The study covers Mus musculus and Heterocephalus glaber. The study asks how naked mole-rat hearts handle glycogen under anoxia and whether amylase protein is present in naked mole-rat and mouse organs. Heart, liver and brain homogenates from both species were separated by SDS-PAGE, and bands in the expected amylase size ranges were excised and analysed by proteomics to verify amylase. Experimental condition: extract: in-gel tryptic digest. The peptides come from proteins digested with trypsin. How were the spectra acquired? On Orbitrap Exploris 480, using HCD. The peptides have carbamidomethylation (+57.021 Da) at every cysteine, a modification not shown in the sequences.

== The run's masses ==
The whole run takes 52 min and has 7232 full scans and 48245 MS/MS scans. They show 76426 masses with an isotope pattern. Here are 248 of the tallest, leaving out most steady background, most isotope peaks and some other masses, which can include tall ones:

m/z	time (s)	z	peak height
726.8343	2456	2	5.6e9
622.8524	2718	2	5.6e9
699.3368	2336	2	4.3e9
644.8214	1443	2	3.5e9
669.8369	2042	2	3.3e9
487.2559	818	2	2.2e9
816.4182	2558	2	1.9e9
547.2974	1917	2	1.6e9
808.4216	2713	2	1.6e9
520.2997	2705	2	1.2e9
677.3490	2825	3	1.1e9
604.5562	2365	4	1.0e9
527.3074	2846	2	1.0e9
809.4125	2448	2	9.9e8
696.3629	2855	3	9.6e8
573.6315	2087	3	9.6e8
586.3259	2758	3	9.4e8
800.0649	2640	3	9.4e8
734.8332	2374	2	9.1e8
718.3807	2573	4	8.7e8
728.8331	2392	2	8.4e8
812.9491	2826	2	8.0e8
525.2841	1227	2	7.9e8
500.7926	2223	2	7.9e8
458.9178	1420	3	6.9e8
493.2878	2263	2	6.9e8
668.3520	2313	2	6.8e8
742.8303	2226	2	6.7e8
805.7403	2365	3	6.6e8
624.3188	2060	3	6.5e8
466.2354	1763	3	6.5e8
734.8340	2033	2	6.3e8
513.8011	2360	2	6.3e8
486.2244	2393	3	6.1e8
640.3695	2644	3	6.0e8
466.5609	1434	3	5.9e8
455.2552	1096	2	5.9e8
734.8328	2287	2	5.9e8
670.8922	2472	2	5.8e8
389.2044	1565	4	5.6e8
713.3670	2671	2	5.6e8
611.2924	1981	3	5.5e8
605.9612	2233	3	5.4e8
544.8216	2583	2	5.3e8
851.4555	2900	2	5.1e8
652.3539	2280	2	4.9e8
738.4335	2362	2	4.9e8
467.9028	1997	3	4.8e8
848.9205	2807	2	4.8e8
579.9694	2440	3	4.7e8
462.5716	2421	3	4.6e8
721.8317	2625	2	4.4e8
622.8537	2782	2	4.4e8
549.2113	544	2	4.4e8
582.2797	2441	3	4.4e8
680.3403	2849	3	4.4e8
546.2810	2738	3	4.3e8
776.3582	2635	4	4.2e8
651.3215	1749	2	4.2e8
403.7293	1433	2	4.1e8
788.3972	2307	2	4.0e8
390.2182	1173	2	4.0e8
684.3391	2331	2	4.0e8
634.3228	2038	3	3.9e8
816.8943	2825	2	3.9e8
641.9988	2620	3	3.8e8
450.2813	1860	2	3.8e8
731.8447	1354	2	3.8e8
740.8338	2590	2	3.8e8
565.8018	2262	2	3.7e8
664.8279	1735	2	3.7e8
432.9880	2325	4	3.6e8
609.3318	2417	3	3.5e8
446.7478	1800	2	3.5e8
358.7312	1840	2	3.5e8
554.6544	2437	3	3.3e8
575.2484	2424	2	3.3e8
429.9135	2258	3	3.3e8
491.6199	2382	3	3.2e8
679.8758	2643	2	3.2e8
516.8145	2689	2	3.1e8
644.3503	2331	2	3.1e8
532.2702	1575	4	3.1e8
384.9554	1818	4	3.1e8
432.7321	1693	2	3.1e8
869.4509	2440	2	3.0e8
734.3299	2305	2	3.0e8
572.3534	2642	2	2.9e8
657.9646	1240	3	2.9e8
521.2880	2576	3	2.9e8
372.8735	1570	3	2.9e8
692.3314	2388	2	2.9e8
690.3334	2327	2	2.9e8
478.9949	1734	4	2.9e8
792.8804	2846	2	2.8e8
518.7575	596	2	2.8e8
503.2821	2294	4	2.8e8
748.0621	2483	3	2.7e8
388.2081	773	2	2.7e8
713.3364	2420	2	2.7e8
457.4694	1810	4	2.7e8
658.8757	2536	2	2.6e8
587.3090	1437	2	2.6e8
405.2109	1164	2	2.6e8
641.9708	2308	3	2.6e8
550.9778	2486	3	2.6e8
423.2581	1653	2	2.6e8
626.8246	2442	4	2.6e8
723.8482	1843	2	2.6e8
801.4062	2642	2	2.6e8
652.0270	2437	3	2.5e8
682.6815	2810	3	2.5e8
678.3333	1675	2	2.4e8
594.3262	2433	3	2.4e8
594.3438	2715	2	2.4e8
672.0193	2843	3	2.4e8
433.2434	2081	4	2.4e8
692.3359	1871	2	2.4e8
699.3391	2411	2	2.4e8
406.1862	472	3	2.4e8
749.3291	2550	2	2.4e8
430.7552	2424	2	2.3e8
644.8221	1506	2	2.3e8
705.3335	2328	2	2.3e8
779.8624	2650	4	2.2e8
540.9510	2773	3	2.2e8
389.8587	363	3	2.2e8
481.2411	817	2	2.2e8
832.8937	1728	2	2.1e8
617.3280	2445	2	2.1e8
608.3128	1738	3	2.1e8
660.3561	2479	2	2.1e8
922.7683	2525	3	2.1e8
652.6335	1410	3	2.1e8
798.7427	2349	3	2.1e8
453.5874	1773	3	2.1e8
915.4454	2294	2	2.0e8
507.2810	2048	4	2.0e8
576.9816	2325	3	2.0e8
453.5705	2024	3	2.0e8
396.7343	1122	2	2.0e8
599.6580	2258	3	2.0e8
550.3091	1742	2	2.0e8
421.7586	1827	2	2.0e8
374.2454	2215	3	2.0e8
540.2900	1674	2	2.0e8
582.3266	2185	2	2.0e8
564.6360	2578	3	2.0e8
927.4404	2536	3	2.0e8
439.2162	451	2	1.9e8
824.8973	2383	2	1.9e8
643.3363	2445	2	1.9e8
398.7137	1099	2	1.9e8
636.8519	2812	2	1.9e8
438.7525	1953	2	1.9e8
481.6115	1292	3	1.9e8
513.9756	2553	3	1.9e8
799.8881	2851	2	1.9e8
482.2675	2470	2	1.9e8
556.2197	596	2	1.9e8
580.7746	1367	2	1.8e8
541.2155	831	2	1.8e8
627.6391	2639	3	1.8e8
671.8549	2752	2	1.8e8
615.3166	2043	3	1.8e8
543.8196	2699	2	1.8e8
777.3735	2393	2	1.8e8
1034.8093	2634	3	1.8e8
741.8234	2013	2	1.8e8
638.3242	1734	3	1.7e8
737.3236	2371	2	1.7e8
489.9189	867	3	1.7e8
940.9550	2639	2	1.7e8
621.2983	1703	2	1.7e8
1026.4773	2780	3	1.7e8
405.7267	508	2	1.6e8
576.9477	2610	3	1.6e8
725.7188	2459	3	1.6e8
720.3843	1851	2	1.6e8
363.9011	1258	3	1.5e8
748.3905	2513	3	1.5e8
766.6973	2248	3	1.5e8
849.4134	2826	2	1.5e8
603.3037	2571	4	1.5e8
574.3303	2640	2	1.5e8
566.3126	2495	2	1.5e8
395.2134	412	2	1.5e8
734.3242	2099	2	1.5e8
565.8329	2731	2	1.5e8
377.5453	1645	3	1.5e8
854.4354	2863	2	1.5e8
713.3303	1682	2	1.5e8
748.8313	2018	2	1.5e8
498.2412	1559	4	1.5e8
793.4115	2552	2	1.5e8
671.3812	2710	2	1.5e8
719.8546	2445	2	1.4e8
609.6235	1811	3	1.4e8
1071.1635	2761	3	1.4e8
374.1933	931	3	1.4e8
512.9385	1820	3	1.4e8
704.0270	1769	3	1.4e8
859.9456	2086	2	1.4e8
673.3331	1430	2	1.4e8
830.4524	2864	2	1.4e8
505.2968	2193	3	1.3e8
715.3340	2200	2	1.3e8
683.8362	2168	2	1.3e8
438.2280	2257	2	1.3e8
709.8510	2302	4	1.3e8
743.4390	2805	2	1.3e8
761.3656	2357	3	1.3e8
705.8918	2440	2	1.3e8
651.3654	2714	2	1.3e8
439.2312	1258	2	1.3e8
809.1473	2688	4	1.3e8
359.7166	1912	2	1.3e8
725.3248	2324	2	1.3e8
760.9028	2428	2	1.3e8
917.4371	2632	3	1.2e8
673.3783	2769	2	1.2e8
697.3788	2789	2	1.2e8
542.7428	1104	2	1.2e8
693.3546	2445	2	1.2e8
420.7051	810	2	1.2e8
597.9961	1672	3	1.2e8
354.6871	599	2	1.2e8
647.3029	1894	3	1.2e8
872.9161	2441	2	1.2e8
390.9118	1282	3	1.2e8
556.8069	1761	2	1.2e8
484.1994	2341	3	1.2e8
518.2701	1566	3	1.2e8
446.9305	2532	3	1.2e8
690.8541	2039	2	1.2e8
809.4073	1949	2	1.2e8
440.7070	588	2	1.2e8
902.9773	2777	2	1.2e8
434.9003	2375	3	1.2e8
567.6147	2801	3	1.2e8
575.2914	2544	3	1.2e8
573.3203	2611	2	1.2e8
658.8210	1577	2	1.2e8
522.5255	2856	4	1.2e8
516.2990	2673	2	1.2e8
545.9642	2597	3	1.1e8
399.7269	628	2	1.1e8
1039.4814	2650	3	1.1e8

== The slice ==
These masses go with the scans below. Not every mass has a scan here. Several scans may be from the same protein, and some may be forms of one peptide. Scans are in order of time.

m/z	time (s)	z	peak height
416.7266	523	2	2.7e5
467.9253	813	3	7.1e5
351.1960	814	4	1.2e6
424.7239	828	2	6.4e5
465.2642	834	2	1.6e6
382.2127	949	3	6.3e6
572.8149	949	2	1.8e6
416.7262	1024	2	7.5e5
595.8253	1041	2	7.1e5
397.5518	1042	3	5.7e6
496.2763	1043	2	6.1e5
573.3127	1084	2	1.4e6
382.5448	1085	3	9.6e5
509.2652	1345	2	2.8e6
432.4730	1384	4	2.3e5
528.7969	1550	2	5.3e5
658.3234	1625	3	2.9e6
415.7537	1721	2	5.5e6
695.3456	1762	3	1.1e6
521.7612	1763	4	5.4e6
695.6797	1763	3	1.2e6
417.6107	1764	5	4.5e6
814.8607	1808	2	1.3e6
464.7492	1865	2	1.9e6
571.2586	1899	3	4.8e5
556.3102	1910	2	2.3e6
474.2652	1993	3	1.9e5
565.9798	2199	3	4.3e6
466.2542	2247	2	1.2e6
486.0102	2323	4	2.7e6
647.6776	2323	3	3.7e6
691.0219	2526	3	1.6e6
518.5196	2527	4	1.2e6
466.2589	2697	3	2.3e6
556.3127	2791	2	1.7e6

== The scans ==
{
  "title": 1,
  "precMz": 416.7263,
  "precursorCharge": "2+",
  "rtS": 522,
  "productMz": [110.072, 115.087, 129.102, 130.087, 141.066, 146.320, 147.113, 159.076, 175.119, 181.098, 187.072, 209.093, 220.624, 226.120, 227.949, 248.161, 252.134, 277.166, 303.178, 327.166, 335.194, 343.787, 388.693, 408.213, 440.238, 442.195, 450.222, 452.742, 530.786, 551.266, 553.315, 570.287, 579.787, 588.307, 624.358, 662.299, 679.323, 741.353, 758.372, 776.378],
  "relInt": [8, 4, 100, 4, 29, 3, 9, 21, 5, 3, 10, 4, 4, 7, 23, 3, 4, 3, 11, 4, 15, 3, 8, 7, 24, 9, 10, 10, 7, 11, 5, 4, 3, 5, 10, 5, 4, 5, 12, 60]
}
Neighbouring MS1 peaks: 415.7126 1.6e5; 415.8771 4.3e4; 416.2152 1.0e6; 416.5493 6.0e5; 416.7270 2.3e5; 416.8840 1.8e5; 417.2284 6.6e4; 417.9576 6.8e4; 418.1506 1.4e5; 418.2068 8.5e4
Fragment assignments: [(175.119, "y1"), (303.178, "y2"), (440.238, "y3"), (553.315, "y4"), (277.166, "y4^2+"), (624.358, "y5"), (209.093, "b2"), (181.098, "a2"), (252.134, "a3"), (408.213, "p-17^2+"), (110.072, "Imm-H")]
Match: [Gln->pyro-Glu]-QPALHQR
ID confidence: confident
Other possibilities: n/a

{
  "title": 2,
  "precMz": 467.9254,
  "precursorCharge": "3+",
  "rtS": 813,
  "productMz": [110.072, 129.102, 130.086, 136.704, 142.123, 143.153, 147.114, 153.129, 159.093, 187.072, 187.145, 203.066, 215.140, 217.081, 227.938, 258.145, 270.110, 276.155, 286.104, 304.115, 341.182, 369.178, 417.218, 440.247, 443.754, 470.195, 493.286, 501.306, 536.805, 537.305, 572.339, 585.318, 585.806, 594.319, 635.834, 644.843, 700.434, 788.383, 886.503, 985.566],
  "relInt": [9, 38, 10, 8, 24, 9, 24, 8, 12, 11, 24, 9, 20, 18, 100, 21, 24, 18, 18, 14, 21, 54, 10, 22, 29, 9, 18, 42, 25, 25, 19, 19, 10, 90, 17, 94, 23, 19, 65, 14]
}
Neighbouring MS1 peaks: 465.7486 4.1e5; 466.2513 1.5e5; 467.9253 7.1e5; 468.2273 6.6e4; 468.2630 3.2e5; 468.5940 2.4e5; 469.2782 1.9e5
Fragment assignments: [(147.114, "y1"), (276.155, "y2"), (501.306, "y4"), (572.339, "y5"), (700.434, "y6"), (886.503, "y8"), (443.754, "y8^2+"), (985.566, "y9"), (493.286, "y9^2+"), (536.805, "y10^2+"), (594.319, "y11^2+"), (644.843, "y12^2+"), (215.140, "b2"), (129.102, "y1-18"), (130.086, "y1-17"), (258.145, "y2-18"), (585.318, "y11-18^2+"), (585.806, "y11-17^2+"), (635.834, "y12-18^2+"), (187.145, "a2"), (187.072, "internal-GE"), (203.066, "internal-DS"), (217.081, "internal-TD"), (286.104, "internal-TDS-18"), (304.115, "internal-TDS"), (537.305, "y10^2+ isotope")]
Match: LTDSVGEKAPKEK
ID confidence: confident
Other possibilities: n/a

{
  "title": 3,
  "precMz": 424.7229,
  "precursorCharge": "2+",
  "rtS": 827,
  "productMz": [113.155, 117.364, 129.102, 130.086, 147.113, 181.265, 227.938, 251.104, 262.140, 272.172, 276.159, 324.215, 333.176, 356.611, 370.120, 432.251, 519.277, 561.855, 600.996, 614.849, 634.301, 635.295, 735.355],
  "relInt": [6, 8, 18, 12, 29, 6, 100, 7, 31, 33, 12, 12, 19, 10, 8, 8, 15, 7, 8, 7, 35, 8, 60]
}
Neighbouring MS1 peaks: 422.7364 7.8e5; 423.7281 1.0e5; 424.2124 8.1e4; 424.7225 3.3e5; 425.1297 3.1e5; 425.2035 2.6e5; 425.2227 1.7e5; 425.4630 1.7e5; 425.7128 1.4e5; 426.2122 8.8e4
Against scan 2, this peptide measures about 553.32 Da lighter. Recurring here: that scan's y1 and y2. Moved by the same mass: scan 2's y8 to 333.176 (y3 here), y9 to 432.251 (y4 here).
Fragment assignments: [(147.113, "y1"), (276.159, "y2"), (333.176, "y3"), (432.251, "y4"), (519.277, "y5"), (634.301, "y6"), (735.355, "y7"), (129.102, "y1-18"), (130.086, "y1-17")]
Match: LTDSVGEK
ID confidence: confident
Other possibilities: n/a

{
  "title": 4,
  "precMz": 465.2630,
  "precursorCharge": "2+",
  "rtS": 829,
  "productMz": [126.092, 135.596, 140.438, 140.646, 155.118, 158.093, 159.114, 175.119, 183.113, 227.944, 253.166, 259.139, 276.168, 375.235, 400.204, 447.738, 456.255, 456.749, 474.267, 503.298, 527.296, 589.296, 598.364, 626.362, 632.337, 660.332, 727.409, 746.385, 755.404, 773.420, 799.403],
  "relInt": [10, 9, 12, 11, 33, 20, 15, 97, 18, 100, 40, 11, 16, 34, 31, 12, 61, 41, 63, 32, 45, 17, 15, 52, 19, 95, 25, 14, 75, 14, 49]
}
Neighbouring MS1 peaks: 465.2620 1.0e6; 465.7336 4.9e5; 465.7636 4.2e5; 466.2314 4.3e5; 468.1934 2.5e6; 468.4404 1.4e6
Fragment assignments: [(175.119, "y1"), (474.267, "y4"), (589.296, "y5"), (660.332, "y6"), (456.255, "b4"), (527.296, "b5"), (626.362, "b6"), (755.404, "b7"), (158.093, "y1-17"), (799.403, "y7-17"), (400.204, "y7-17^2+"), (253.166, "b2-17"), (598.364, "a6"), (727.409, "a7"), (456.749, "p-17^2+")]
Match: LRADAVER
ID confidence: confident
Other possibilities: n/a

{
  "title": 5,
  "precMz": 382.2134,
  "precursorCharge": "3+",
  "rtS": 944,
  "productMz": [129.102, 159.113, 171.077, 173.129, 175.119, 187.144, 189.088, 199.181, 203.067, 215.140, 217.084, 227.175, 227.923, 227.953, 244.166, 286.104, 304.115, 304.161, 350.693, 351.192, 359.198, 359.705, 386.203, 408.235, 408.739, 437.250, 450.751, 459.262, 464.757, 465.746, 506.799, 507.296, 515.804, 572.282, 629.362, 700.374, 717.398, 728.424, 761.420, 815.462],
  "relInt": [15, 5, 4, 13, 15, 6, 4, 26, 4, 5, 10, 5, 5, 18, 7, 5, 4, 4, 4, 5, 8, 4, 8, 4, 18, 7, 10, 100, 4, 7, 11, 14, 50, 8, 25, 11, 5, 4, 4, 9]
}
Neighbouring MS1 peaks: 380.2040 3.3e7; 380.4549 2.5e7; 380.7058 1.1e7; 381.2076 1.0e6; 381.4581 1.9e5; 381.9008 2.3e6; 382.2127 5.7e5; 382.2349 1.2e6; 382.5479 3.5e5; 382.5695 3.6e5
Relative to scan 2, this peptide measures about 257.14 Da lighter. The peaks in common include that scan's b2. Moved by the same mass, divided by the ion's charge: scan 2's y4 to 244.166 (y2 here), y8 to 629.362 (y6 here), y9 to 728.424 (y7 here), y10^2+ to 408.235 (y8^2+ here), y11^2+ to 465.746 (y9^2+ here).
Fragment assignments: [(244.166, "y2"), (629.362, "y6"), (728.424, "y7"), (815.462, "y8"), (408.235, "y8^2+"), (465.746, "y9^2+"), (215.140, "b2"), (129.102, "y1-18"), (187.144, "a2")]
Match: LTDSVGEKAPK
ID confidence: probable
Other possibilities: n/a

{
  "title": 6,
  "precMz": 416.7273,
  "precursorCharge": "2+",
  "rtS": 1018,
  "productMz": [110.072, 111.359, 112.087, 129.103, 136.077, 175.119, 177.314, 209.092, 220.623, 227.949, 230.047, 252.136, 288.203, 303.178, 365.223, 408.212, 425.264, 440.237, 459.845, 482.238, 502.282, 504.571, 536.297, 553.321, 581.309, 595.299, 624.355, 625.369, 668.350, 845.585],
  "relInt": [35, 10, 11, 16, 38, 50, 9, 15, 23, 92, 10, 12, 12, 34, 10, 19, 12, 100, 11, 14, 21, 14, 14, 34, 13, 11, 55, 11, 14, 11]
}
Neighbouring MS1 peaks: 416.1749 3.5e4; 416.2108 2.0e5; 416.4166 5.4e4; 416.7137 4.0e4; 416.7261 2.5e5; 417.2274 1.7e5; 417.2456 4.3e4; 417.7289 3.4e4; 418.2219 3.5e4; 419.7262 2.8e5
The same precursor as scan 1, but 8 min later. The peaks in common include scan 1's b2, y1, y2, y3, y4 and y5.
Fragment assignments: [(175.119, "y1"), (303.178, "y2"), (440.237, "y3"), (553.321, "y4"), (624.355, "y5"), (209.092, "b2"), (536.297, "y4-17"), (252.136, "a3"), (408.212, "p-17^2+"), (110.072, "Imm-H"), (112.087, "Imm-R-17")]
Match: [Gln->pyro-Glu]-QPALHQR
ID confidence: confident
Other possibilities: n/a

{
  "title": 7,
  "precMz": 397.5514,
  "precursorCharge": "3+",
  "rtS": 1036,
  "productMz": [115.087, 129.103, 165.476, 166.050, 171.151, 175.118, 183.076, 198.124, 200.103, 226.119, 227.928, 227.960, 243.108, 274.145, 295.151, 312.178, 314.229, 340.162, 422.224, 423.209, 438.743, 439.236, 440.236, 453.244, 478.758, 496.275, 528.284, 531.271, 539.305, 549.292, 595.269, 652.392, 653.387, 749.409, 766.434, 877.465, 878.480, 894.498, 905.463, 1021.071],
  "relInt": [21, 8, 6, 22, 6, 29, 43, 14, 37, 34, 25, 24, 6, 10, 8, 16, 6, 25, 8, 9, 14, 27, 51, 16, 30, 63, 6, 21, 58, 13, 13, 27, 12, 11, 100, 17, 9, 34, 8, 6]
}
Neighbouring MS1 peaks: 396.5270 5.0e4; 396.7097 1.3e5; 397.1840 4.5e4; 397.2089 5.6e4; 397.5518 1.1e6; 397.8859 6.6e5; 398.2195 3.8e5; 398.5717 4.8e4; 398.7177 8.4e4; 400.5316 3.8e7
Fragment assignments: [(175.118, "y1"), (312.178, "y2"), (440.236, "y3"), (539.305, "y4"), (652.392, "y5"), (766.434, "y6"), (894.498, "y7"), (496.275, "y8^2+"), (200.103, "b2"), (295.151, "y2-17"), (422.224, "y3-18"), (423.209, "y3-17"), (749.409, "y6-17"), (877.465, "y7-17"), (439.236, "y7-17^2+"), (183.076, "b2-17"), (198.124, "internal-QP-28"), (226.119, "internal-QP"), (243.108, "internal-QN"), (340.162, "internal-PQN"), (453.244, "internal-PQNL")]
Match: AQPQNLVQHR
ID confidence: confident
Other possibilities: n/a

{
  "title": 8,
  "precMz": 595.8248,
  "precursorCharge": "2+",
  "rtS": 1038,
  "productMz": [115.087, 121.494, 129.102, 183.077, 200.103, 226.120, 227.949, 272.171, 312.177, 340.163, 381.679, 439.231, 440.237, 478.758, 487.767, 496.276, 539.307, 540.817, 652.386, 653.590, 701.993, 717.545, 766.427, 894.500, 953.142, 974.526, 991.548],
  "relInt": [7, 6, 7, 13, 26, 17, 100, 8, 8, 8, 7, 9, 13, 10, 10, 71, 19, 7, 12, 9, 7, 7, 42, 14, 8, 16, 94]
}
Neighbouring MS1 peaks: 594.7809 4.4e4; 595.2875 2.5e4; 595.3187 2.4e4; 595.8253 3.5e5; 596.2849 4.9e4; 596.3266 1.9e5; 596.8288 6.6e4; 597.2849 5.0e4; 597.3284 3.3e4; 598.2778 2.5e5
The same neutral mass as scan 7, in a different charge state and at about the same time. Recurring here: that scan's b2, y2, y3, y4, y5, y6, y7 and y8^2+.
Fragment assignments: [(312.177, "y2"), (440.237, "y3"), (539.307, "y4"), (652.386, "y5"), (766.427, "y6"), (894.500, "y7"), (991.548, "y8"), (496.276, "y8^2+"), (200.103, "b2"), (439.231, "y7-17^2+"), (974.526, "y8-17"), (487.767, "y8-17^2+"), (183.077, "b2-17"), (226.120, "internal-QP"), (340.163, "internal-PQN")]
Match: AQPQNLVQHR
ID confidence: confident
Other possibilities: n/a

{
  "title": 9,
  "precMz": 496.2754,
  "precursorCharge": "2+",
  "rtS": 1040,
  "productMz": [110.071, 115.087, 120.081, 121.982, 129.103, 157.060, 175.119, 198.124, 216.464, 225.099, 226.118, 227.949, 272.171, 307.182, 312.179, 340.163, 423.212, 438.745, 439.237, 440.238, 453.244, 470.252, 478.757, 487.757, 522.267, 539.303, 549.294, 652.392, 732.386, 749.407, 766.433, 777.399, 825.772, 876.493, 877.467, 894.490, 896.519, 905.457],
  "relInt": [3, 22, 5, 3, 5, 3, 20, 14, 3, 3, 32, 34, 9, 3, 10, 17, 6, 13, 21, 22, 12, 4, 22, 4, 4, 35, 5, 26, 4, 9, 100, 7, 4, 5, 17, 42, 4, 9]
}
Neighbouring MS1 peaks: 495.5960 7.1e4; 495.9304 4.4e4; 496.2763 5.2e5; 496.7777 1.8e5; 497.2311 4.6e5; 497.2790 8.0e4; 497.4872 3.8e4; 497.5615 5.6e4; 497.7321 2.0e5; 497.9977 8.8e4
Compared with scan 7, this peptide measures about 199.10 Da lighter. The two peak together, so the shorter may have broken off the longer in the ion source. The peaks in common include scan 7's y1, y2, y3, y4, y5, y6 and y7.
Fragment assignments: [(175.119, "y1"), (312.179, "y2"), (440.238, "y3"), (539.303, "y4"), (652.392, "y5"), (766.433, "y6"), (894.490, "y7"), (226.118, "b2"), (340.163, "b3"), (453.244, "b4"), (423.212, "y3-17"), (749.407, "y6-17"), (877.467, "y7-17"), (439.237, "y7-17^2+"), (198.124, "a2"), (487.757, "p-17^2+"), (110.071, "Imm-H")]
Match: PQNLVQHR
ID confidence: confident
Other possibilities: n/a

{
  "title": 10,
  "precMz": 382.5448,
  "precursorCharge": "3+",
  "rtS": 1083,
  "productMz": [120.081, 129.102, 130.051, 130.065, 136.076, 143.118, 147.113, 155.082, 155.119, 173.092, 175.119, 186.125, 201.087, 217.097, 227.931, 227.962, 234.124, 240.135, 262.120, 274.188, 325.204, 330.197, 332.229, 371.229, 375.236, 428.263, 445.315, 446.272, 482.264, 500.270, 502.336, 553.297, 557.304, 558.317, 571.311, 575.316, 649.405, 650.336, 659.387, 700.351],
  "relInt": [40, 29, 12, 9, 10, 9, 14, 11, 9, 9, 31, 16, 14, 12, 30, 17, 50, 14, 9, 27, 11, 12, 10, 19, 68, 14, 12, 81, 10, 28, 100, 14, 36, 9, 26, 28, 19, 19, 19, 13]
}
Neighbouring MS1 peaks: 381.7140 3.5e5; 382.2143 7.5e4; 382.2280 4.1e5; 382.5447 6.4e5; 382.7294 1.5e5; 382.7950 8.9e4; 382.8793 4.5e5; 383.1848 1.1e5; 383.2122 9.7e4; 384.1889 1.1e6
Fragment assignments: [(175.119, "y1"), (274.188, "y2"), (375.236, "y3"), (446.272, "y4"), (575.316, "y5"), (371.229, "b3"), (500.270, "b4"), (571.311, "b5"), (700.351, "b6"), (428.263, "y4-18"), (557.304, "y5-18"), (240.135, "b2-18"), (482.264, "b4-18"), (553.297, "b5-18"), (155.082, "internal-AT-18"), (173.092, "internal-AT"), (201.087, "internal-EA")]
Match: KELEAEATVR
ID confidence: confident
Other possibilities: n/a

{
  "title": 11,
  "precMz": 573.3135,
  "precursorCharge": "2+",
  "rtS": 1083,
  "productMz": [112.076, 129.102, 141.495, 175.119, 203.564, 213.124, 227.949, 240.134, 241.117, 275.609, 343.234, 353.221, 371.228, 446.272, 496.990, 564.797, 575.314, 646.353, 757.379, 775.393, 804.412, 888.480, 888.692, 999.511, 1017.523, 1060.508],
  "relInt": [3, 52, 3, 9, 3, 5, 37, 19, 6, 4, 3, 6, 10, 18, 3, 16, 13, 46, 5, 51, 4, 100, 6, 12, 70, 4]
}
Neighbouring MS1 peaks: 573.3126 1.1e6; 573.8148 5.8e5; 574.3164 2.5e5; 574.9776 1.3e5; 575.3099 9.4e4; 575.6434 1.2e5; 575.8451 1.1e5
The same neutral mass as scan 10, in a different charge state and at about the same time. Shared peaks include scan 10's b3, y1, y4 and y5.
Fragment assignments: [(175.119, "y1"), (446.272, "y4"), (575.314, "y5"), (646.353, "y6"), (775.393, "y7"), (888.480, "y8"), (1017.523, "y9"), (371.228, "b3"), (757.379, "y7-18"), (999.511, "y9-18"), (240.134, "b2-18"), (241.117, "b2-17"), (353.221, "b3-18"), (343.234, "a3"), (564.797, "p-17^2+")]
Match: KELEAEATVR
ID confidence: confident
Other possibilities: n/a

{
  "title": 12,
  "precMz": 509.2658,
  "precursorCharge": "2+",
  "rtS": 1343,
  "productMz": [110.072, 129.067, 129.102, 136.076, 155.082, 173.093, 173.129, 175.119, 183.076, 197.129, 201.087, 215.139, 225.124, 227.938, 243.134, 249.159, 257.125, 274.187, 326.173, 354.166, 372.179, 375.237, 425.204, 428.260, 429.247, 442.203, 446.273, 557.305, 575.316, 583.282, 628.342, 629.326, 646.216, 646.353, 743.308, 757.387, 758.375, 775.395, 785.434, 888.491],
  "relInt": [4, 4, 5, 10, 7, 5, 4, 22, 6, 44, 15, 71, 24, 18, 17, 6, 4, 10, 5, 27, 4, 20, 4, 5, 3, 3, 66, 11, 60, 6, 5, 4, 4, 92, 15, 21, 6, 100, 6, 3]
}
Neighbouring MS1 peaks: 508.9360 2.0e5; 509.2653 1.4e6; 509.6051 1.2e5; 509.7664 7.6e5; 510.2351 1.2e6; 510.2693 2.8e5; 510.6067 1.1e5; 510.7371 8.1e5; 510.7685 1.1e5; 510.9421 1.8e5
Compared with scan 11, the neutral mass is about 128.10 Da lighter. Recurring here: scan 11's y1, y4, y5, y6 and y7. Shifted by that mass: that scan's b3 to 243.134 (b2 here).
Fragment assignments: [(175.119, "y1"), (274.187, "y2"), (375.237, "y3"), (446.273, "y4"), (575.316, "y5"), (646.353, "y6"), (775.395, "y7"), (243.134, "b2"), (372.179, "b3"), (428.260, "y4-18"), (429.247, "y4-17"), (557.305, "y5-18"), (628.342, "y6-18"), (629.326, "y6-17"), (757.387, "y7-18"), (758.375, "y7-17"), (225.124, "b2-18"), (354.166, "b3-18"), (425.204, "b4-18"), (215.139, "a2"), (155.082, "internal-AT-18"), (173.093, "internal-AT"), (183.076, "internal-EA-18"), (201.087, "internal-EA")]
Match: ELEAEATVR
ID confidence: confident
Other possibilities: n/a

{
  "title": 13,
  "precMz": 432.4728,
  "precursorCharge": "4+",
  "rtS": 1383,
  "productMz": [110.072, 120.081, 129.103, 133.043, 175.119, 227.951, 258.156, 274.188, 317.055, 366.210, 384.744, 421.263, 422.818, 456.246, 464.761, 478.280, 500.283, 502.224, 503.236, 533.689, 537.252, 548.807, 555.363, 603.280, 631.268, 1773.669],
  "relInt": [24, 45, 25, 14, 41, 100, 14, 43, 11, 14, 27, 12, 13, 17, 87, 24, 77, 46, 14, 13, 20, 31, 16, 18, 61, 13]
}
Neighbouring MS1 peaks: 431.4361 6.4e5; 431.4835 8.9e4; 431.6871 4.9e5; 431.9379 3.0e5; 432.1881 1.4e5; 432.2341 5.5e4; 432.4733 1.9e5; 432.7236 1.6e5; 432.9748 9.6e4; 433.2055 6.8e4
Fragment assignments: [(175.119, "y1"), (555.363, "y5"), (384.744, "y7^2+"), (464.761, "y8^2+"), (500.283, "y9^2+"), (548.807, "y10^2+"), (366.210, "y10^3+"), (258.156, "b2"), (502.224, "b4"), (631.268, "b5"), (456.246, "y8-17^2+"), (133.043, "Imm-C(cam)")]
Match: TREDEPACGRPLGIR
ID confidence: confident
Other possibilities: n/a

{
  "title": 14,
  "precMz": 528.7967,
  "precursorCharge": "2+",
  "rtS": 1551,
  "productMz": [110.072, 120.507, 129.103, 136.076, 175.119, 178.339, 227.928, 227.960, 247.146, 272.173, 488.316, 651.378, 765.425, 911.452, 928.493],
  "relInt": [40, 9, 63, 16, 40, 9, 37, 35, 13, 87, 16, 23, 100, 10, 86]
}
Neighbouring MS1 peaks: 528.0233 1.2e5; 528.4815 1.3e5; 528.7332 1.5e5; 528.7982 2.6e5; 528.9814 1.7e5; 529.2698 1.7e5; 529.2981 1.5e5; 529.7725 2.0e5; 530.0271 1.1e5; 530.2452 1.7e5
Fragment assignments: [(175.119, "y1"), (488.316, "y4"), (651.378, "y5"), (765.425, "y6"), (928.493, "y7"), (911.452, "y7-17"), (136.076, "Imm-Y")]
Match: KYNYTVLR
ID confidence: confident
Other possibilities: n/a

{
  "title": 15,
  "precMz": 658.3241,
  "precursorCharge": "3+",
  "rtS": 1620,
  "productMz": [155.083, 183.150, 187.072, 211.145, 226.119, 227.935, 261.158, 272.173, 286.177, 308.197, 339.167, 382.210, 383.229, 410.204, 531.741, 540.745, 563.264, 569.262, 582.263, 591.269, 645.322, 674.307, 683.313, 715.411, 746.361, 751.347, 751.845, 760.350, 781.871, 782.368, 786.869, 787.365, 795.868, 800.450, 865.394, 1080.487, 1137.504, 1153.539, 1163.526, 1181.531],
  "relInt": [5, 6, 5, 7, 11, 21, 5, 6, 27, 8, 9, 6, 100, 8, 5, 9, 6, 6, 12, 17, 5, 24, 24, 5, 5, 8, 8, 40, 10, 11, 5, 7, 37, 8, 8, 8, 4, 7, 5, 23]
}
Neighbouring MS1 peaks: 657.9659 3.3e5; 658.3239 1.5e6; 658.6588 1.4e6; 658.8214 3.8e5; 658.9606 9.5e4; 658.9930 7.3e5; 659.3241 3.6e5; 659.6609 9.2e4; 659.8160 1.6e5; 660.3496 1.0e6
Fragment assignments: -
Match: no reliable match

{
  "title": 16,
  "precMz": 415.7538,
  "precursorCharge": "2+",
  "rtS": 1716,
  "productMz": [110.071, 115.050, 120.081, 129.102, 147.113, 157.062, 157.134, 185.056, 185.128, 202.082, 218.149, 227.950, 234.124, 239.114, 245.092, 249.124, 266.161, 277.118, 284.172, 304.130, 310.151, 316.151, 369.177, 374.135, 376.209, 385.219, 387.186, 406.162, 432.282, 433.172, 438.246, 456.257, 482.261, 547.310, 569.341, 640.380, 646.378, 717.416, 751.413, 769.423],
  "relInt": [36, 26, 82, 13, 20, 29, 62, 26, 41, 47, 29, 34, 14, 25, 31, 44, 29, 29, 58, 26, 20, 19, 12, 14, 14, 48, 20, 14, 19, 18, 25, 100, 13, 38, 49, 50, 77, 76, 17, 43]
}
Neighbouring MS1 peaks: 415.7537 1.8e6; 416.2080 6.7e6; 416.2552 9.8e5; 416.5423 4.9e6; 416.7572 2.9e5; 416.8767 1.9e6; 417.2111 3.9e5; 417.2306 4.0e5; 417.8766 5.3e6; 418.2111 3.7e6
Fragment assignments: [(147.113, "y1"), (218.149, "y2"), (432.282, "y4"), (547.310, "y5"), (646.378, "y6"), (717.416, "y7"), (185.128, "b2"), (129.102, "y1-18"), (482.261, "b5-18"), (157.134, "a2"), (316.151, "internal-VDT"), (387.186, "internal-AVDT")]
Match: LAVDTIAK
ID confidence: confident
Other possibilities: n/a
Likely also present: SNFEEALATHK (3+, m/z 416.21): b2 202.082, y2 284.172, y3 385.219, y4 456.257, y5 569.341, y6 640.380, y7 769.423

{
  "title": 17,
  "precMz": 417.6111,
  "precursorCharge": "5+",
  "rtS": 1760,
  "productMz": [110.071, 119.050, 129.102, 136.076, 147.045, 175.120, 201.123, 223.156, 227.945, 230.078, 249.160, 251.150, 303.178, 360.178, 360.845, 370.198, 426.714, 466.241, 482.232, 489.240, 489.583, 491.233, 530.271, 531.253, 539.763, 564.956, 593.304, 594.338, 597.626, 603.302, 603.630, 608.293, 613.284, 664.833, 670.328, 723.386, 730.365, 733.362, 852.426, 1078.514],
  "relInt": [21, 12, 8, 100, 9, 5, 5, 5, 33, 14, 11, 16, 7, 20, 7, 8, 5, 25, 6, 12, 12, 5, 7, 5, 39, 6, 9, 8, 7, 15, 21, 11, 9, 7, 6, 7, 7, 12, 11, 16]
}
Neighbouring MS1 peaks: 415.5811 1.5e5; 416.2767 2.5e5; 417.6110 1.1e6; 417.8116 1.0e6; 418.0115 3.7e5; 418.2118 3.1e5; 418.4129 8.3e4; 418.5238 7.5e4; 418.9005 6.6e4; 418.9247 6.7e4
Fragment assignments: [(175.120, "y1"), (303.178, "y2"), (466.241, "y3"), (594.338, "y4"), (723.386, "y5"), (852.426, "y6"), (426.714, "y6^2+"), (491.233, "y7^2+"), (1078.514, "y8"), (539.763, "y8^2+"), (360.178, "y8^3+"), (608.293, "y9^2+"), (664.833, "y10^2+"), (733.362, "y11^2+"), (489.240, "y11^3+"), (564.956, "y13^3+"), (603.302, "y14^3+"), (482.232, "y7-18^2+"), (531.253, "y8-17^2+"), (249.160, "a2"), (223.156, "internal-IH-28"), (230.078, "internal-DN"), (251.150, "internal-IH"), (613.284, "internal-PEEEK"), (110.071, "Imm-H"), (136.076, "Imm-Y")]
Match: YLDNIHLHPEEEKYQR
ID confidence: confident
Other possibilities: n/a

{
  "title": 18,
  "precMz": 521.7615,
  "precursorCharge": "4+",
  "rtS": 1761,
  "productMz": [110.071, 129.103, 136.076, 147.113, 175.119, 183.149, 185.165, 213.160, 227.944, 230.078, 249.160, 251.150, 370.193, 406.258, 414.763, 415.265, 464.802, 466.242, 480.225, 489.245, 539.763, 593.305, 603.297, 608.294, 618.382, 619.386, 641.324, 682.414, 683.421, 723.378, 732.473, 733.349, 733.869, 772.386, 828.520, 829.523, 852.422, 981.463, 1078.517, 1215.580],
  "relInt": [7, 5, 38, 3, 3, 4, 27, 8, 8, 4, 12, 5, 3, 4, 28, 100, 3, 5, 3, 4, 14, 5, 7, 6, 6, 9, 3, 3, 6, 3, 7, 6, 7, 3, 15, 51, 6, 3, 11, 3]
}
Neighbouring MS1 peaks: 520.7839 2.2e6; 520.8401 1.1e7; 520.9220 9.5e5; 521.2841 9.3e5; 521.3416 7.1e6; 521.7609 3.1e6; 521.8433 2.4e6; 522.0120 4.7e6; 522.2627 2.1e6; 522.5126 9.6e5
Same neutral mass as scan 17, in a different charge state and at about the same time. Shared peaks include scan 17's y3, y5, y6, y8, y8^2+, y9^2+, y11^3+ and y14^3+.
Fragment assignments: [(175.119, "y1"), (466.242, "y3"), (723.378, "y5"), (852.422, "y6"), (981.463, "y7"), (1078.517, "y8"), (539.763, "y8^2+"), (1215.580, "y9"), (608.294, "y9^2+"), (489.245, "y11^3+"), (603.297, "y14^3+"), (249.160, "a2"), (480.225, "internal-DNIH"), (110.071, "Imm-H"), (136.076, "Imm-Y")]
Match: YLDNIHLHPEEEKYQR
ID confidence: confident
Other possibilities: n/a

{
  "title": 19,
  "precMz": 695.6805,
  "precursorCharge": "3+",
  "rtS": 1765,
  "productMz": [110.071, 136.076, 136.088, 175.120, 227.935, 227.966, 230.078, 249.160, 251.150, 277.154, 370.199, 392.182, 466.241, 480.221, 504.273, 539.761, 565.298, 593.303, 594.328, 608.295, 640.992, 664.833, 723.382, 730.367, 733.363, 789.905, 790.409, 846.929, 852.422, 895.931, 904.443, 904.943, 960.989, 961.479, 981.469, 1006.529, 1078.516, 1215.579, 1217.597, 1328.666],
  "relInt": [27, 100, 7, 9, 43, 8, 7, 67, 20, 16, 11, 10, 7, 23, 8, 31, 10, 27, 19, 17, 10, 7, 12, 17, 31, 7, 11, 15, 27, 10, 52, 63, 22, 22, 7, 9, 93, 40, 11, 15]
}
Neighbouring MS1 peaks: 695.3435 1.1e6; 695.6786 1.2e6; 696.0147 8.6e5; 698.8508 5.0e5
Fragment assignments: [(175.120, "y1"), (466.241, "y3"), (594.328, "y4"), (723.382, "y5"), (852.422, "y6"), (981.469, "y7"), (1078.516, "y8"), (539.761, "y8^2+"), (1215.579, "y9"), (608.295, "y9^2+"), (1328.666, "y10"), (664.833, "y10^2+"), (733.363, "y11^2+"), (789.905, "y12^2+"), (846.929, "y13^2+"), (904.443, "y14^2+"), (960.989, "y15^2+"), (640.992, "y15^3+"), (277.154, "b2"), (392.182, "b3"), (1006.529, "b8"), (895.931, "y14-17^2+"), (249.160, "a2"), (230.078, "internal-DN"), (251.150, "internal-IH"), (480.221, "internal-DNIH"), (110.071, "Imm-H"), (136.076, "Imm-Y"), (790.409, "y12^2+ isotope"), (904.943, "y14^2+ isotope")]
Match: YLDNIHLHPEEEKYQR with an M+1 precursor
ID confidence: confident
Other possibilities: n/a

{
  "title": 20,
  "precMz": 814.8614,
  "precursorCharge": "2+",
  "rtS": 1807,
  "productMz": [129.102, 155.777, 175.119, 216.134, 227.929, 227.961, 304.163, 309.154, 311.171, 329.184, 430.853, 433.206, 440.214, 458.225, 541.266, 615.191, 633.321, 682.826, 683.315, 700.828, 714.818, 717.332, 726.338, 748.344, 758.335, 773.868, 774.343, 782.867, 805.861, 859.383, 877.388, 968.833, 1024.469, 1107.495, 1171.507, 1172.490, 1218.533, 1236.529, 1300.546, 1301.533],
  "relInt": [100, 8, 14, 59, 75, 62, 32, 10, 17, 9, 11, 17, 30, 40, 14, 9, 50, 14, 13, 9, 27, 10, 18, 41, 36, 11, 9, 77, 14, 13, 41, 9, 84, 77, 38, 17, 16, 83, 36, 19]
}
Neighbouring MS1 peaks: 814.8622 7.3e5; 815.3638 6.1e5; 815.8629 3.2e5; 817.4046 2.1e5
Fragment assignments: [(175.119, "y1"), (304.163, "y2"), (433.206, "y3"), (633.321, "y5"), (748.344, "y6"), (877.388, "y7"), (1024.469, "y8"), (1171.507, "y9"), (1300.546, "y10"), (714.818, "y11^2+"), (758.335, "y12^2+"), (329.184, "b3"), (458.225, "b4"), (859.383, "y7-18"), (1107.495, "y9-64"), (682.826, "y11-64^2+"), (726.338, "y12-64^2+"), (311.171, "b3-18"), (440.214, "b4-18"), (541.266, "b5-64"), (782.867, "p-64^2+"), (805.861, "p-18^2+"), (216.134, "internal-SK")]
Match: [Acetyl]-ASKEM[Oxidation]FEDTVEER
ID confidence: confident
Other possibilities: n/a

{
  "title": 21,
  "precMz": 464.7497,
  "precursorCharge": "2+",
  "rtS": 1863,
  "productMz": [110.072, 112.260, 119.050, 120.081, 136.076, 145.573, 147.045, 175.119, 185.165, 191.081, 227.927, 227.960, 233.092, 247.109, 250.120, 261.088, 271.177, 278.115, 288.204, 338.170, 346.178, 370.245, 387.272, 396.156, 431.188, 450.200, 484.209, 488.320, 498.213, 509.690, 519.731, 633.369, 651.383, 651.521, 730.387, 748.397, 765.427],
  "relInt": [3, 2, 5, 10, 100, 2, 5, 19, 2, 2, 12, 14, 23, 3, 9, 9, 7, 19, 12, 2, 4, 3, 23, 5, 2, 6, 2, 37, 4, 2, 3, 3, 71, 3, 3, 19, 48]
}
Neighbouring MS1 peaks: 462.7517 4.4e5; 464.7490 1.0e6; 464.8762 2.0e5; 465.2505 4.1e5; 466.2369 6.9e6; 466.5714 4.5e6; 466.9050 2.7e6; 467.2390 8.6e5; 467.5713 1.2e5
Relative to scan 14, the neutral mass is about 128.09 Da lighter. The peaks in common include scan 14's y1, y4, y5 and y6.
Fragment assignments: [(175.119, "y1"), (288.204, "y2"), (387.272, "y3"), (488.320, "y4"), (651.383, "y5"), (765.427, "y6"), (278.115, "b2"), (271.177, "y2-17"), (370.245, "y3-17"), (633.369, "y5-18"), (748.397, "y6-17"), (261.088, "b2-17"), (250.120, "a2"), (136.076, "Imm-Y")]
Match: YNYTVLR
ID confidence: confident
Other possibilities: n/a

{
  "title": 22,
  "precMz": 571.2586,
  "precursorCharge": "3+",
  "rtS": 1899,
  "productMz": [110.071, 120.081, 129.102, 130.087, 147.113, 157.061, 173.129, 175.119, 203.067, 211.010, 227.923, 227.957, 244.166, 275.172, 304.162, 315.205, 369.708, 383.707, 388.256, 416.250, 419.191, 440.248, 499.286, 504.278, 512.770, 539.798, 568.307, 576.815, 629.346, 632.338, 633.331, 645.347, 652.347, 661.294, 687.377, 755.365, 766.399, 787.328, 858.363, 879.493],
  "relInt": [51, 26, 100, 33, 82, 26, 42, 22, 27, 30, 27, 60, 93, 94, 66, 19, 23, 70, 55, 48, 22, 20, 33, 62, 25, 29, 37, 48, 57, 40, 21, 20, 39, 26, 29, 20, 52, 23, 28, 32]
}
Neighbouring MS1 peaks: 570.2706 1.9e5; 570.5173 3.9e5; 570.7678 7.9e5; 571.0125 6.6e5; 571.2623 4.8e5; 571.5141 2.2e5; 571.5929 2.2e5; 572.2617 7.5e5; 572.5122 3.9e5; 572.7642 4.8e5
Fragment assignments: -
Match: no peptide assigned

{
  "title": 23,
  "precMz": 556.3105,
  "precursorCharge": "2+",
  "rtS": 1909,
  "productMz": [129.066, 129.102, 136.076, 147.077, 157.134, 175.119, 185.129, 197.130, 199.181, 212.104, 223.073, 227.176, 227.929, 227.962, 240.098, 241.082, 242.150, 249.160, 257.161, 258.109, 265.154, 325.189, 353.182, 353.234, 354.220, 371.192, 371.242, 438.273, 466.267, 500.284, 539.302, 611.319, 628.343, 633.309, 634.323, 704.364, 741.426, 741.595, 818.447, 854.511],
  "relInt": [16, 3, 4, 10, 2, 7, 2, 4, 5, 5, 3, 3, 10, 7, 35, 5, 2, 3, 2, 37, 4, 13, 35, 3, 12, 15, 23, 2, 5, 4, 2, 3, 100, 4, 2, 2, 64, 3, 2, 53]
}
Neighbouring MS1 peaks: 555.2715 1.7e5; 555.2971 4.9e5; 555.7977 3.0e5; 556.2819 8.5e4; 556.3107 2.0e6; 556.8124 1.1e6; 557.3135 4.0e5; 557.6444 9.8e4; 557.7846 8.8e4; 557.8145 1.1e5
Fragment assignments: [(175.119, "y1"), (371.242, "y3"), (500.284, "y4"), (628.343, "y6"), (741.426, "y7"), (854.511, "y8"), (258.109, "b2"), (371.192, "b3"), (257.161, "y2-17"), (611.319, "y6-17"), (240.098, "b2-18"), (241.082, "b2-17"), (353.182, "b3-18"), (466.267, "b4-18"), (129.066, "internal-AG"), (157.134, "internal-LA-28"), (185.129, "internal-LA"), (197.130, "internal-PV"), (199.181, "internal-LL-28"), (227.176, "internal-LL"), (242.150, "internal-QL")]
Match: EQLLAGEPVR
ID confidence: confident
Other possibilities: n/a

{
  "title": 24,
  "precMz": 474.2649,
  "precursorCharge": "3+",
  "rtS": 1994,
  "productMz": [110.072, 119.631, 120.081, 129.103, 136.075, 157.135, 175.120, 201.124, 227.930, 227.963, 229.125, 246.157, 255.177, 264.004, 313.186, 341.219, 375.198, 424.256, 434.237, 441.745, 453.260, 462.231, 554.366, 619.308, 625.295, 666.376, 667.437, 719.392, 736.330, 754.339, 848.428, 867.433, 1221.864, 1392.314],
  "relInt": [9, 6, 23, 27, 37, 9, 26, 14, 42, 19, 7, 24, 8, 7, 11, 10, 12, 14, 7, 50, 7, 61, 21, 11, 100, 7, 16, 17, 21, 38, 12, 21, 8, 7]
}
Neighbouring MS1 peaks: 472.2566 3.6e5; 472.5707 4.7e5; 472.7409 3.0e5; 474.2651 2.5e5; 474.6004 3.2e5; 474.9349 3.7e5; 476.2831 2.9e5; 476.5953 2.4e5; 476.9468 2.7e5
Fragment assignments: [(175.120, "y1"), (246.157, "y2"), (375.198, "y3"), (462.231, "y4"), (625.295, "y5"), (754.339, "y6"), (867.433, "y7"), (554.366, "b5"), (229.125, "y2-17"), (736.330, "y6-18"), (313.186, "internal-AIQ"), (136.075, "Imm-Y")]
Match: IKAIQLEYSEAR
ID confidence: confident
Other possibilities: n/a

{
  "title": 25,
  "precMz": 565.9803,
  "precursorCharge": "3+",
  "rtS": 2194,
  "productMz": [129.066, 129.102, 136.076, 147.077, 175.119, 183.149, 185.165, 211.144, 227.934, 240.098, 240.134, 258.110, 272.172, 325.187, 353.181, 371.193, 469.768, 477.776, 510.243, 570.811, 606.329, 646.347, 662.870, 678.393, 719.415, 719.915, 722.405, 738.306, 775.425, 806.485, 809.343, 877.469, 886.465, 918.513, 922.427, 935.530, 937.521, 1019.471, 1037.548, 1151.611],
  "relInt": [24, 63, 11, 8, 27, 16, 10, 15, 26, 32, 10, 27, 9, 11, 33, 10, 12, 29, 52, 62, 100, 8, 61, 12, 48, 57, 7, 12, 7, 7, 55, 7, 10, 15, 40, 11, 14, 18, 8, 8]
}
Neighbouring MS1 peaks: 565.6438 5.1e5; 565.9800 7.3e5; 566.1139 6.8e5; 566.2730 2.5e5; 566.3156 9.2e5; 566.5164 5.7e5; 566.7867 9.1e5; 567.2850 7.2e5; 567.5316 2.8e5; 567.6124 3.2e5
Fragment assignments: [(175.119, "y1"), (477.776, "y8^2+"), (570.811, "y10^2+"), (606.329, "y11^2+"), (662.870, "y12^2+"), (719.415, "y13^2+"), (258.110, "b2"), (371.193, "b3"), (937.521, "y8-17"), (240.098, "b2-18"), (353.181, "b3-18"), (129.066, "internal-AG"), (719.915, "y13^2+ isotope")]
Match: EQLLAGEPVRAQLDR with an M+1 precursor
ID confidence: probable
Other possibilities: n/a

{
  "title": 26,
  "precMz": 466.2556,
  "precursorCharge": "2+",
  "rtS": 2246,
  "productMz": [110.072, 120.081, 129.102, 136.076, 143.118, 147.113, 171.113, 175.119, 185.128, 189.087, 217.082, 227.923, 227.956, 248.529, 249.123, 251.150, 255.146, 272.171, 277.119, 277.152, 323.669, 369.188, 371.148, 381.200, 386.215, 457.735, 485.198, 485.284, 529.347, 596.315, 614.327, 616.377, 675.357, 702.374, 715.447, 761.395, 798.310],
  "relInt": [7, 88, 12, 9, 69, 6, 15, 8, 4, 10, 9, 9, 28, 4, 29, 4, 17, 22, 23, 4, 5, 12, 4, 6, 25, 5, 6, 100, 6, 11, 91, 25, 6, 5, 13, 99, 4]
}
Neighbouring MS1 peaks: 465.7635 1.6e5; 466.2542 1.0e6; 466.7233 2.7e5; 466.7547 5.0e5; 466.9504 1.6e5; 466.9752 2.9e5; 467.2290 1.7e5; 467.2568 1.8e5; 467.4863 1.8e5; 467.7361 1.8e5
Fragment assignments: [(175.119, "y1"), (272.171, "y2"), (386.215, "y3"), (485.284, "y4"), (614.327, "y5"), (761.395, "y6"), (381.200, "y6^2+"), (171.113, "b2"), (255.146, "y2-17"), (369.188, "y3-17"), (596.315, "y5-18"), (143.118, "a2"), (249.123, "internal-FE-28"), (277.119, "internal-FE"), (120.081, "Imm-F")]
Match: GLFEVNPR
ID confidence: confident
Other possibilities: n/a

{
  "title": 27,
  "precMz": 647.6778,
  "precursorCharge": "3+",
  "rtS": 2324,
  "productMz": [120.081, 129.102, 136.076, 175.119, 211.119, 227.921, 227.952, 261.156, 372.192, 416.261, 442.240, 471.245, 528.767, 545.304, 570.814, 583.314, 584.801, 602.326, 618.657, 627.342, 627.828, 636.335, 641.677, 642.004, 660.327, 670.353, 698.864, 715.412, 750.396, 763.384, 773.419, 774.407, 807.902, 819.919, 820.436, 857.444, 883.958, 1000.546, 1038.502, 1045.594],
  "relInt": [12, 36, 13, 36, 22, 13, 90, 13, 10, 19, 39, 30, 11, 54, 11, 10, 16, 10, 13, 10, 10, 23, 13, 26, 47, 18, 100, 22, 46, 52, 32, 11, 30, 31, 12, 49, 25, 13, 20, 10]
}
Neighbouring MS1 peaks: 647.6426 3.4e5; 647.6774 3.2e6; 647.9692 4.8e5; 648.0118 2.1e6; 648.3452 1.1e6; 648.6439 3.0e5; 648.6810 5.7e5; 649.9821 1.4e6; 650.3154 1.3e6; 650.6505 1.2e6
Fragment assignments: [(175.119, "y1"), (416.261, "y3"), (545.304, "y4"), (660.327, "y5"), (773.419, "y6"), (1000.546, "y8"), (636.335, "y10^2+"), (750.396, "y12^2+"), (807.902, "y13^2+"), (857.444, "y14^2+"), (442.240, "b4"), (670.353, "b6"), (471.245, "b8^2+"), (584.801, "b10^2+"), (698.864, "b12^2+"), (763.384, "b13^2+"), (819.919, "b14^2+"), (883.958, "b15^2+"), (627.342, "y10-18^2+"), (627.828, "y10-17^2+"), (211.119, "b2-17"), (1038.502, "b9-17"), (641.677, "p-18^3+"), (642.004, "p-17^3+")]
Match: ARVDVERDNLIDELQR
ID confidence: confident
Other possibilities: n/a

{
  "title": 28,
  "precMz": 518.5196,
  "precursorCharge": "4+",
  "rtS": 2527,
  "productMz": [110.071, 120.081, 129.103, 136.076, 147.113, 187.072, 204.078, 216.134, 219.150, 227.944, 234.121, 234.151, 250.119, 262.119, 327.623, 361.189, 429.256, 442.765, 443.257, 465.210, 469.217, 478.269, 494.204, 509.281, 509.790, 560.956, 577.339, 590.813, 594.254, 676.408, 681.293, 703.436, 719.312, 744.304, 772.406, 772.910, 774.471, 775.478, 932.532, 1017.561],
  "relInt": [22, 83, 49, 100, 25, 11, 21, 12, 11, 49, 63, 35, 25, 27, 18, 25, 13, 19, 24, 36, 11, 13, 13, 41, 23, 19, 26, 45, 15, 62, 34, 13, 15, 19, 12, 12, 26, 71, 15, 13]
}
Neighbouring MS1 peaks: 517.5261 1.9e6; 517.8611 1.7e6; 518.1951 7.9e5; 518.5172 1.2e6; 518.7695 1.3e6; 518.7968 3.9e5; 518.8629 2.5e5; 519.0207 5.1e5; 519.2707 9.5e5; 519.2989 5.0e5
Fragment assignments: [(147.113, "y1"), (703.436, "y6"), (774.471, "y7"), (1017.561, "y9"), (509.281, "y9^2+"), (590.813, "y10^2+"), (772.406, "y13^2+"), (560.956, "y14^3+"), (129.103, "y1-18"), (216.134, "y2-18"), (442.765, "y8-18^2+"), (443.257, "y8-17^2+"), (250.119, "a2"), (110.071, "Imm-H"), (136.076, "Imm-Y"), (772.910, "y13^2+ isotope")]
Match: NYLHYSLYDQAEKLVSK
ID confidence: probable
Other possibilities: n/a
Likely also present: NFVVVMVTK (2+, m/z 518.80): b2 262.119, b3 361.189, y4 478.269, y5 577.339, y6 676.408, y7 775.478

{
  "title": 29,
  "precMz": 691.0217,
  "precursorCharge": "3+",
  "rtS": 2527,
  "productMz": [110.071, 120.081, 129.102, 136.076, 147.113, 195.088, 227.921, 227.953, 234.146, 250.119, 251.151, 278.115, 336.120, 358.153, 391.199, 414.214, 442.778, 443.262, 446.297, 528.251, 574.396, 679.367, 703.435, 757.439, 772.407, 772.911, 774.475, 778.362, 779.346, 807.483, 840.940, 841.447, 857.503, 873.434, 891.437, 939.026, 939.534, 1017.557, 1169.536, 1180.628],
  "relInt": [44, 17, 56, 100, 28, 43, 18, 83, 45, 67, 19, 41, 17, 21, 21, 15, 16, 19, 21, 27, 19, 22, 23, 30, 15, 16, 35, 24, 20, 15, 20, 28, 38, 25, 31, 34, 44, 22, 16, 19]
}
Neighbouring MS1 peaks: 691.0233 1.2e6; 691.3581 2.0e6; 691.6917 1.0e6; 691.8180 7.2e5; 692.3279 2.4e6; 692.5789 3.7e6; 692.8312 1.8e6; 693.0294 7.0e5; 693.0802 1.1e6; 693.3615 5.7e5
The same neutral mass as scan 28, in a different charge state and at about the same time. The peaks in common include that scan's y1, y6, y7, y9 and y13^2+.
Fragment assignments: [(147.113, "y1"), (234.146, "y2"), (446.297, "y4"), (574.396, "y5"), (703.435, "y6"), (774.475, "y7"), (1017.557, "y9"), (1180.628, "y10"), (772.407, "y13^2+"), (840.940, "y14^2+"), (278.115, "b2"), (391.199, "b3"), (528.251, "b4"), (778.362, "b6"), (891.437, "b7"), (1169.536, "b9"), (129.102, "y1-18"), (757.439, "y7-17"), (443.262, "y8-17^2+"), (873.434, "b7-18"), (250.119, "a2"), (251.151, "internal-LH"), (414.214, "internal-YLH"), (110.071, "Imm-H"), (136.076, "Imm-Y"), (772.911, "y13^2+ isotope"), (841.447, "y14^2+ isotope")]
Match: NYLHYSLYDQAEKLVSK
ID confidence: confident
Other possibilities: n/a

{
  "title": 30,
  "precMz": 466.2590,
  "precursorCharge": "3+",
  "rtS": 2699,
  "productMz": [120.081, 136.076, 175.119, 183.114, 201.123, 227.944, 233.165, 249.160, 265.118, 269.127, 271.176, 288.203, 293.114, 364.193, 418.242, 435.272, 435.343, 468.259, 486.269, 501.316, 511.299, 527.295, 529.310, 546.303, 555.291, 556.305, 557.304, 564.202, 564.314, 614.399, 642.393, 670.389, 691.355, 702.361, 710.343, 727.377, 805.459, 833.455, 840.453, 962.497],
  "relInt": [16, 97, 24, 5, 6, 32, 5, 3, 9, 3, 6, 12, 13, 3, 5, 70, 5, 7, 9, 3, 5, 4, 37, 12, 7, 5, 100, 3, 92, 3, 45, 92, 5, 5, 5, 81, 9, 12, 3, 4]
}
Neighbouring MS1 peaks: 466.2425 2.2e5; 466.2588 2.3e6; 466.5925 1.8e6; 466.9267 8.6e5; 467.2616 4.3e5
Fragment assignments: [(175.119, "y1"), (288.203, "y2"), (435.272, "y3"), (564.314, "y4"), (727.377, "y5"), (364.193, "y5^2+"), (486.269, "b4"), (557.304, "b5"), (670.389, "b6"), (833.455, "b7"), (962.497, "b8"), (555.291, "b9^2+"), (271.176, "y2-17"), (418.242, "y3-17"), (546.303, "y4-18"), (269.127, "b2-17"), (468.259, "b4-18"), (529.310, "a5"), (642.393, "a6"), (805.459, "a7"), (183.114, "internal-LS-18"), (201.123, "internal-LS"), (265.118, "internal-YE-28"), (293.114, "internal-YE"), (120.081, "Imm-F"), (136.076, "Imm-Y")]
Match: ERLSALYEFIR
ID confidence: confident
Other possibilities: n/a

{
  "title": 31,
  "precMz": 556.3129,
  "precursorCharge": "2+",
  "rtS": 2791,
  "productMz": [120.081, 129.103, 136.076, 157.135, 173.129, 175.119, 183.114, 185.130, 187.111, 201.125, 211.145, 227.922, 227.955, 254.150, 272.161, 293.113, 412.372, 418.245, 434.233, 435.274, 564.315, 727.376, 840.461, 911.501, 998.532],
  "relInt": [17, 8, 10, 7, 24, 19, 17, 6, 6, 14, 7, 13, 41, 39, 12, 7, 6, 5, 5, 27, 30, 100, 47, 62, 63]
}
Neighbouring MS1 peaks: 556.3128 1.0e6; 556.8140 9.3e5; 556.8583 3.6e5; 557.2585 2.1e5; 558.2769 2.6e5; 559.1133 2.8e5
Compared with scan 30, the neutral mass is about 285.14 Da lighter. Recurring here: that scan's y1, y3, y4 and y5. Moved by the same mass: that scan's b4 to 201.125 (b2 here), b5 to 272.161 (b3 here).
Fragment assignments: [(175.119, "y1"), (435.274, "y3"), (564.315, "y4"), (727.376, "y5"), (840.461, "y6"), (911.501, "y7"), (998.532, "y8"), (201.125, "b2"), (272.161, "b3"), (418.245, "y3-17"), (183.114, "b2-18"), (254.150, "b3-18"), (173.129, "a2"), (157.135, "internal-AL-28"), (185.130, "internal-AL"), (293.113, "internal-YE"), (120.081, "Imm-F"), (136.076, "Imm-Y")]
Match: LSALYEFIR
ID confidence: confident
Other possibilities: n/a

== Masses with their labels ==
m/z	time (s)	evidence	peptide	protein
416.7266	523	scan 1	[Gln->pyro-Glu]-QPALHQR	UBXN6
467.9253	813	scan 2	LTDSVGEKAPKEK	UBXN6
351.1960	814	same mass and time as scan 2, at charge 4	LTDSVGEKAPKEK	UBXN6
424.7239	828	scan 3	LTDSVGEK	UBXN6
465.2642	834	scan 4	LRADAVER	UBXN6
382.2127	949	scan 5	LTDSVGEKAPK	UBXN6
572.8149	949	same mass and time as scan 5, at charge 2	LTDSVGEKAPK	UBXN6
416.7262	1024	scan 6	[Gln->pyro-Glu]-QPALHQR	UBXN6
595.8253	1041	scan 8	AQPQNLVQHR	UBXN6
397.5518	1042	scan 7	AQPQNLVQHR	UBXN6
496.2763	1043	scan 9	PQNLVQHR	UBXN6
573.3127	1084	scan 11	KELEAEATVR	UBXN6
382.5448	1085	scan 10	KELEAEATVR	UBXN6
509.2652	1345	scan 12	ELEAEATVR	UBXN6
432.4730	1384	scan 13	TREDEPACGRPLGIR	APMAP
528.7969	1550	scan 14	KYNYTVLR	UBXN6
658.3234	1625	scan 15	unlabelled	-
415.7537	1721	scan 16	LAVDTIAK	UBXN6
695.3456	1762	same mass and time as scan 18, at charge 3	YLDNIHLHPEEEKYQR	UBXN6
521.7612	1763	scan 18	YLDNIHLHPEEEKYQR	UBXN6
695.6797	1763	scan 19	YLDNIHLHPEEEKYQR with an M+1 precursor	UBXN6
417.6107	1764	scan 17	YLDNIHLHPEEEKYQR	UBXN6
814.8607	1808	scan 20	[Acetyl]-ASKEM[Oxidation]FEDTVEER	Rbbp7
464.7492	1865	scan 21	YNYTVLR	UBXN6
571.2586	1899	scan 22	unlabelled	-
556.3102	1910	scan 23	EQLLAGEPVR	UBXN6
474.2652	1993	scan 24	IKAIQLEYSEAR	Psmd3
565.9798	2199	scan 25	EQLLAGEPVRAQLDR with an M+1 precursor	UBXN6
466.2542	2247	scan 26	GLFEVNPR	APMAP
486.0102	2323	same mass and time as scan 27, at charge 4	ARVDVERDNLIDELQR	Des
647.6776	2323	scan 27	ARVDVERDNLIDELQR	Des
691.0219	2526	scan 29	NYLHYSLYDQAEKLVSK	Psmd3
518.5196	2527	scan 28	NYLHYSLYDQAEKLVSK	Psmd3
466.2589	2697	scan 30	ERLSALYEFIR	UBXN6
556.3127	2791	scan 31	LSALYEFIR	UBXN6

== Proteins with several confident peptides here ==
- Scans 1, 2, 3, 4, 5, 6, 7, 8, 9, 10, 11, 12, 14, 16, 17, 18, 19, 21, 23, 25, 30 and 31: 17 peptides of UBX domain-containing protein 6 (UBXN6, A0A0P6JDP2, Heterocephalus glaber). These scans cover residues 23-35, 38-44, 85-94, 173-196, 248-272, 306-313, 333-340 and 357-367 of its 442 residues.
- Scans 13 and 26: 2 peptides of Adipocyte plasma membrane-associated protein (APMAP, G5BJV7, Heterocephalus glaber). These scans cover residues 141-155 and 170-177 of its 415 residues.
- Scans 24, 28 and 29: 2 peptides of 26S proteasome non-ATPase regulatory subunit 3 (Psmd3, P14685, Mus musculus). These scans cover residues 253-269 and 291-302 of its 530 residues.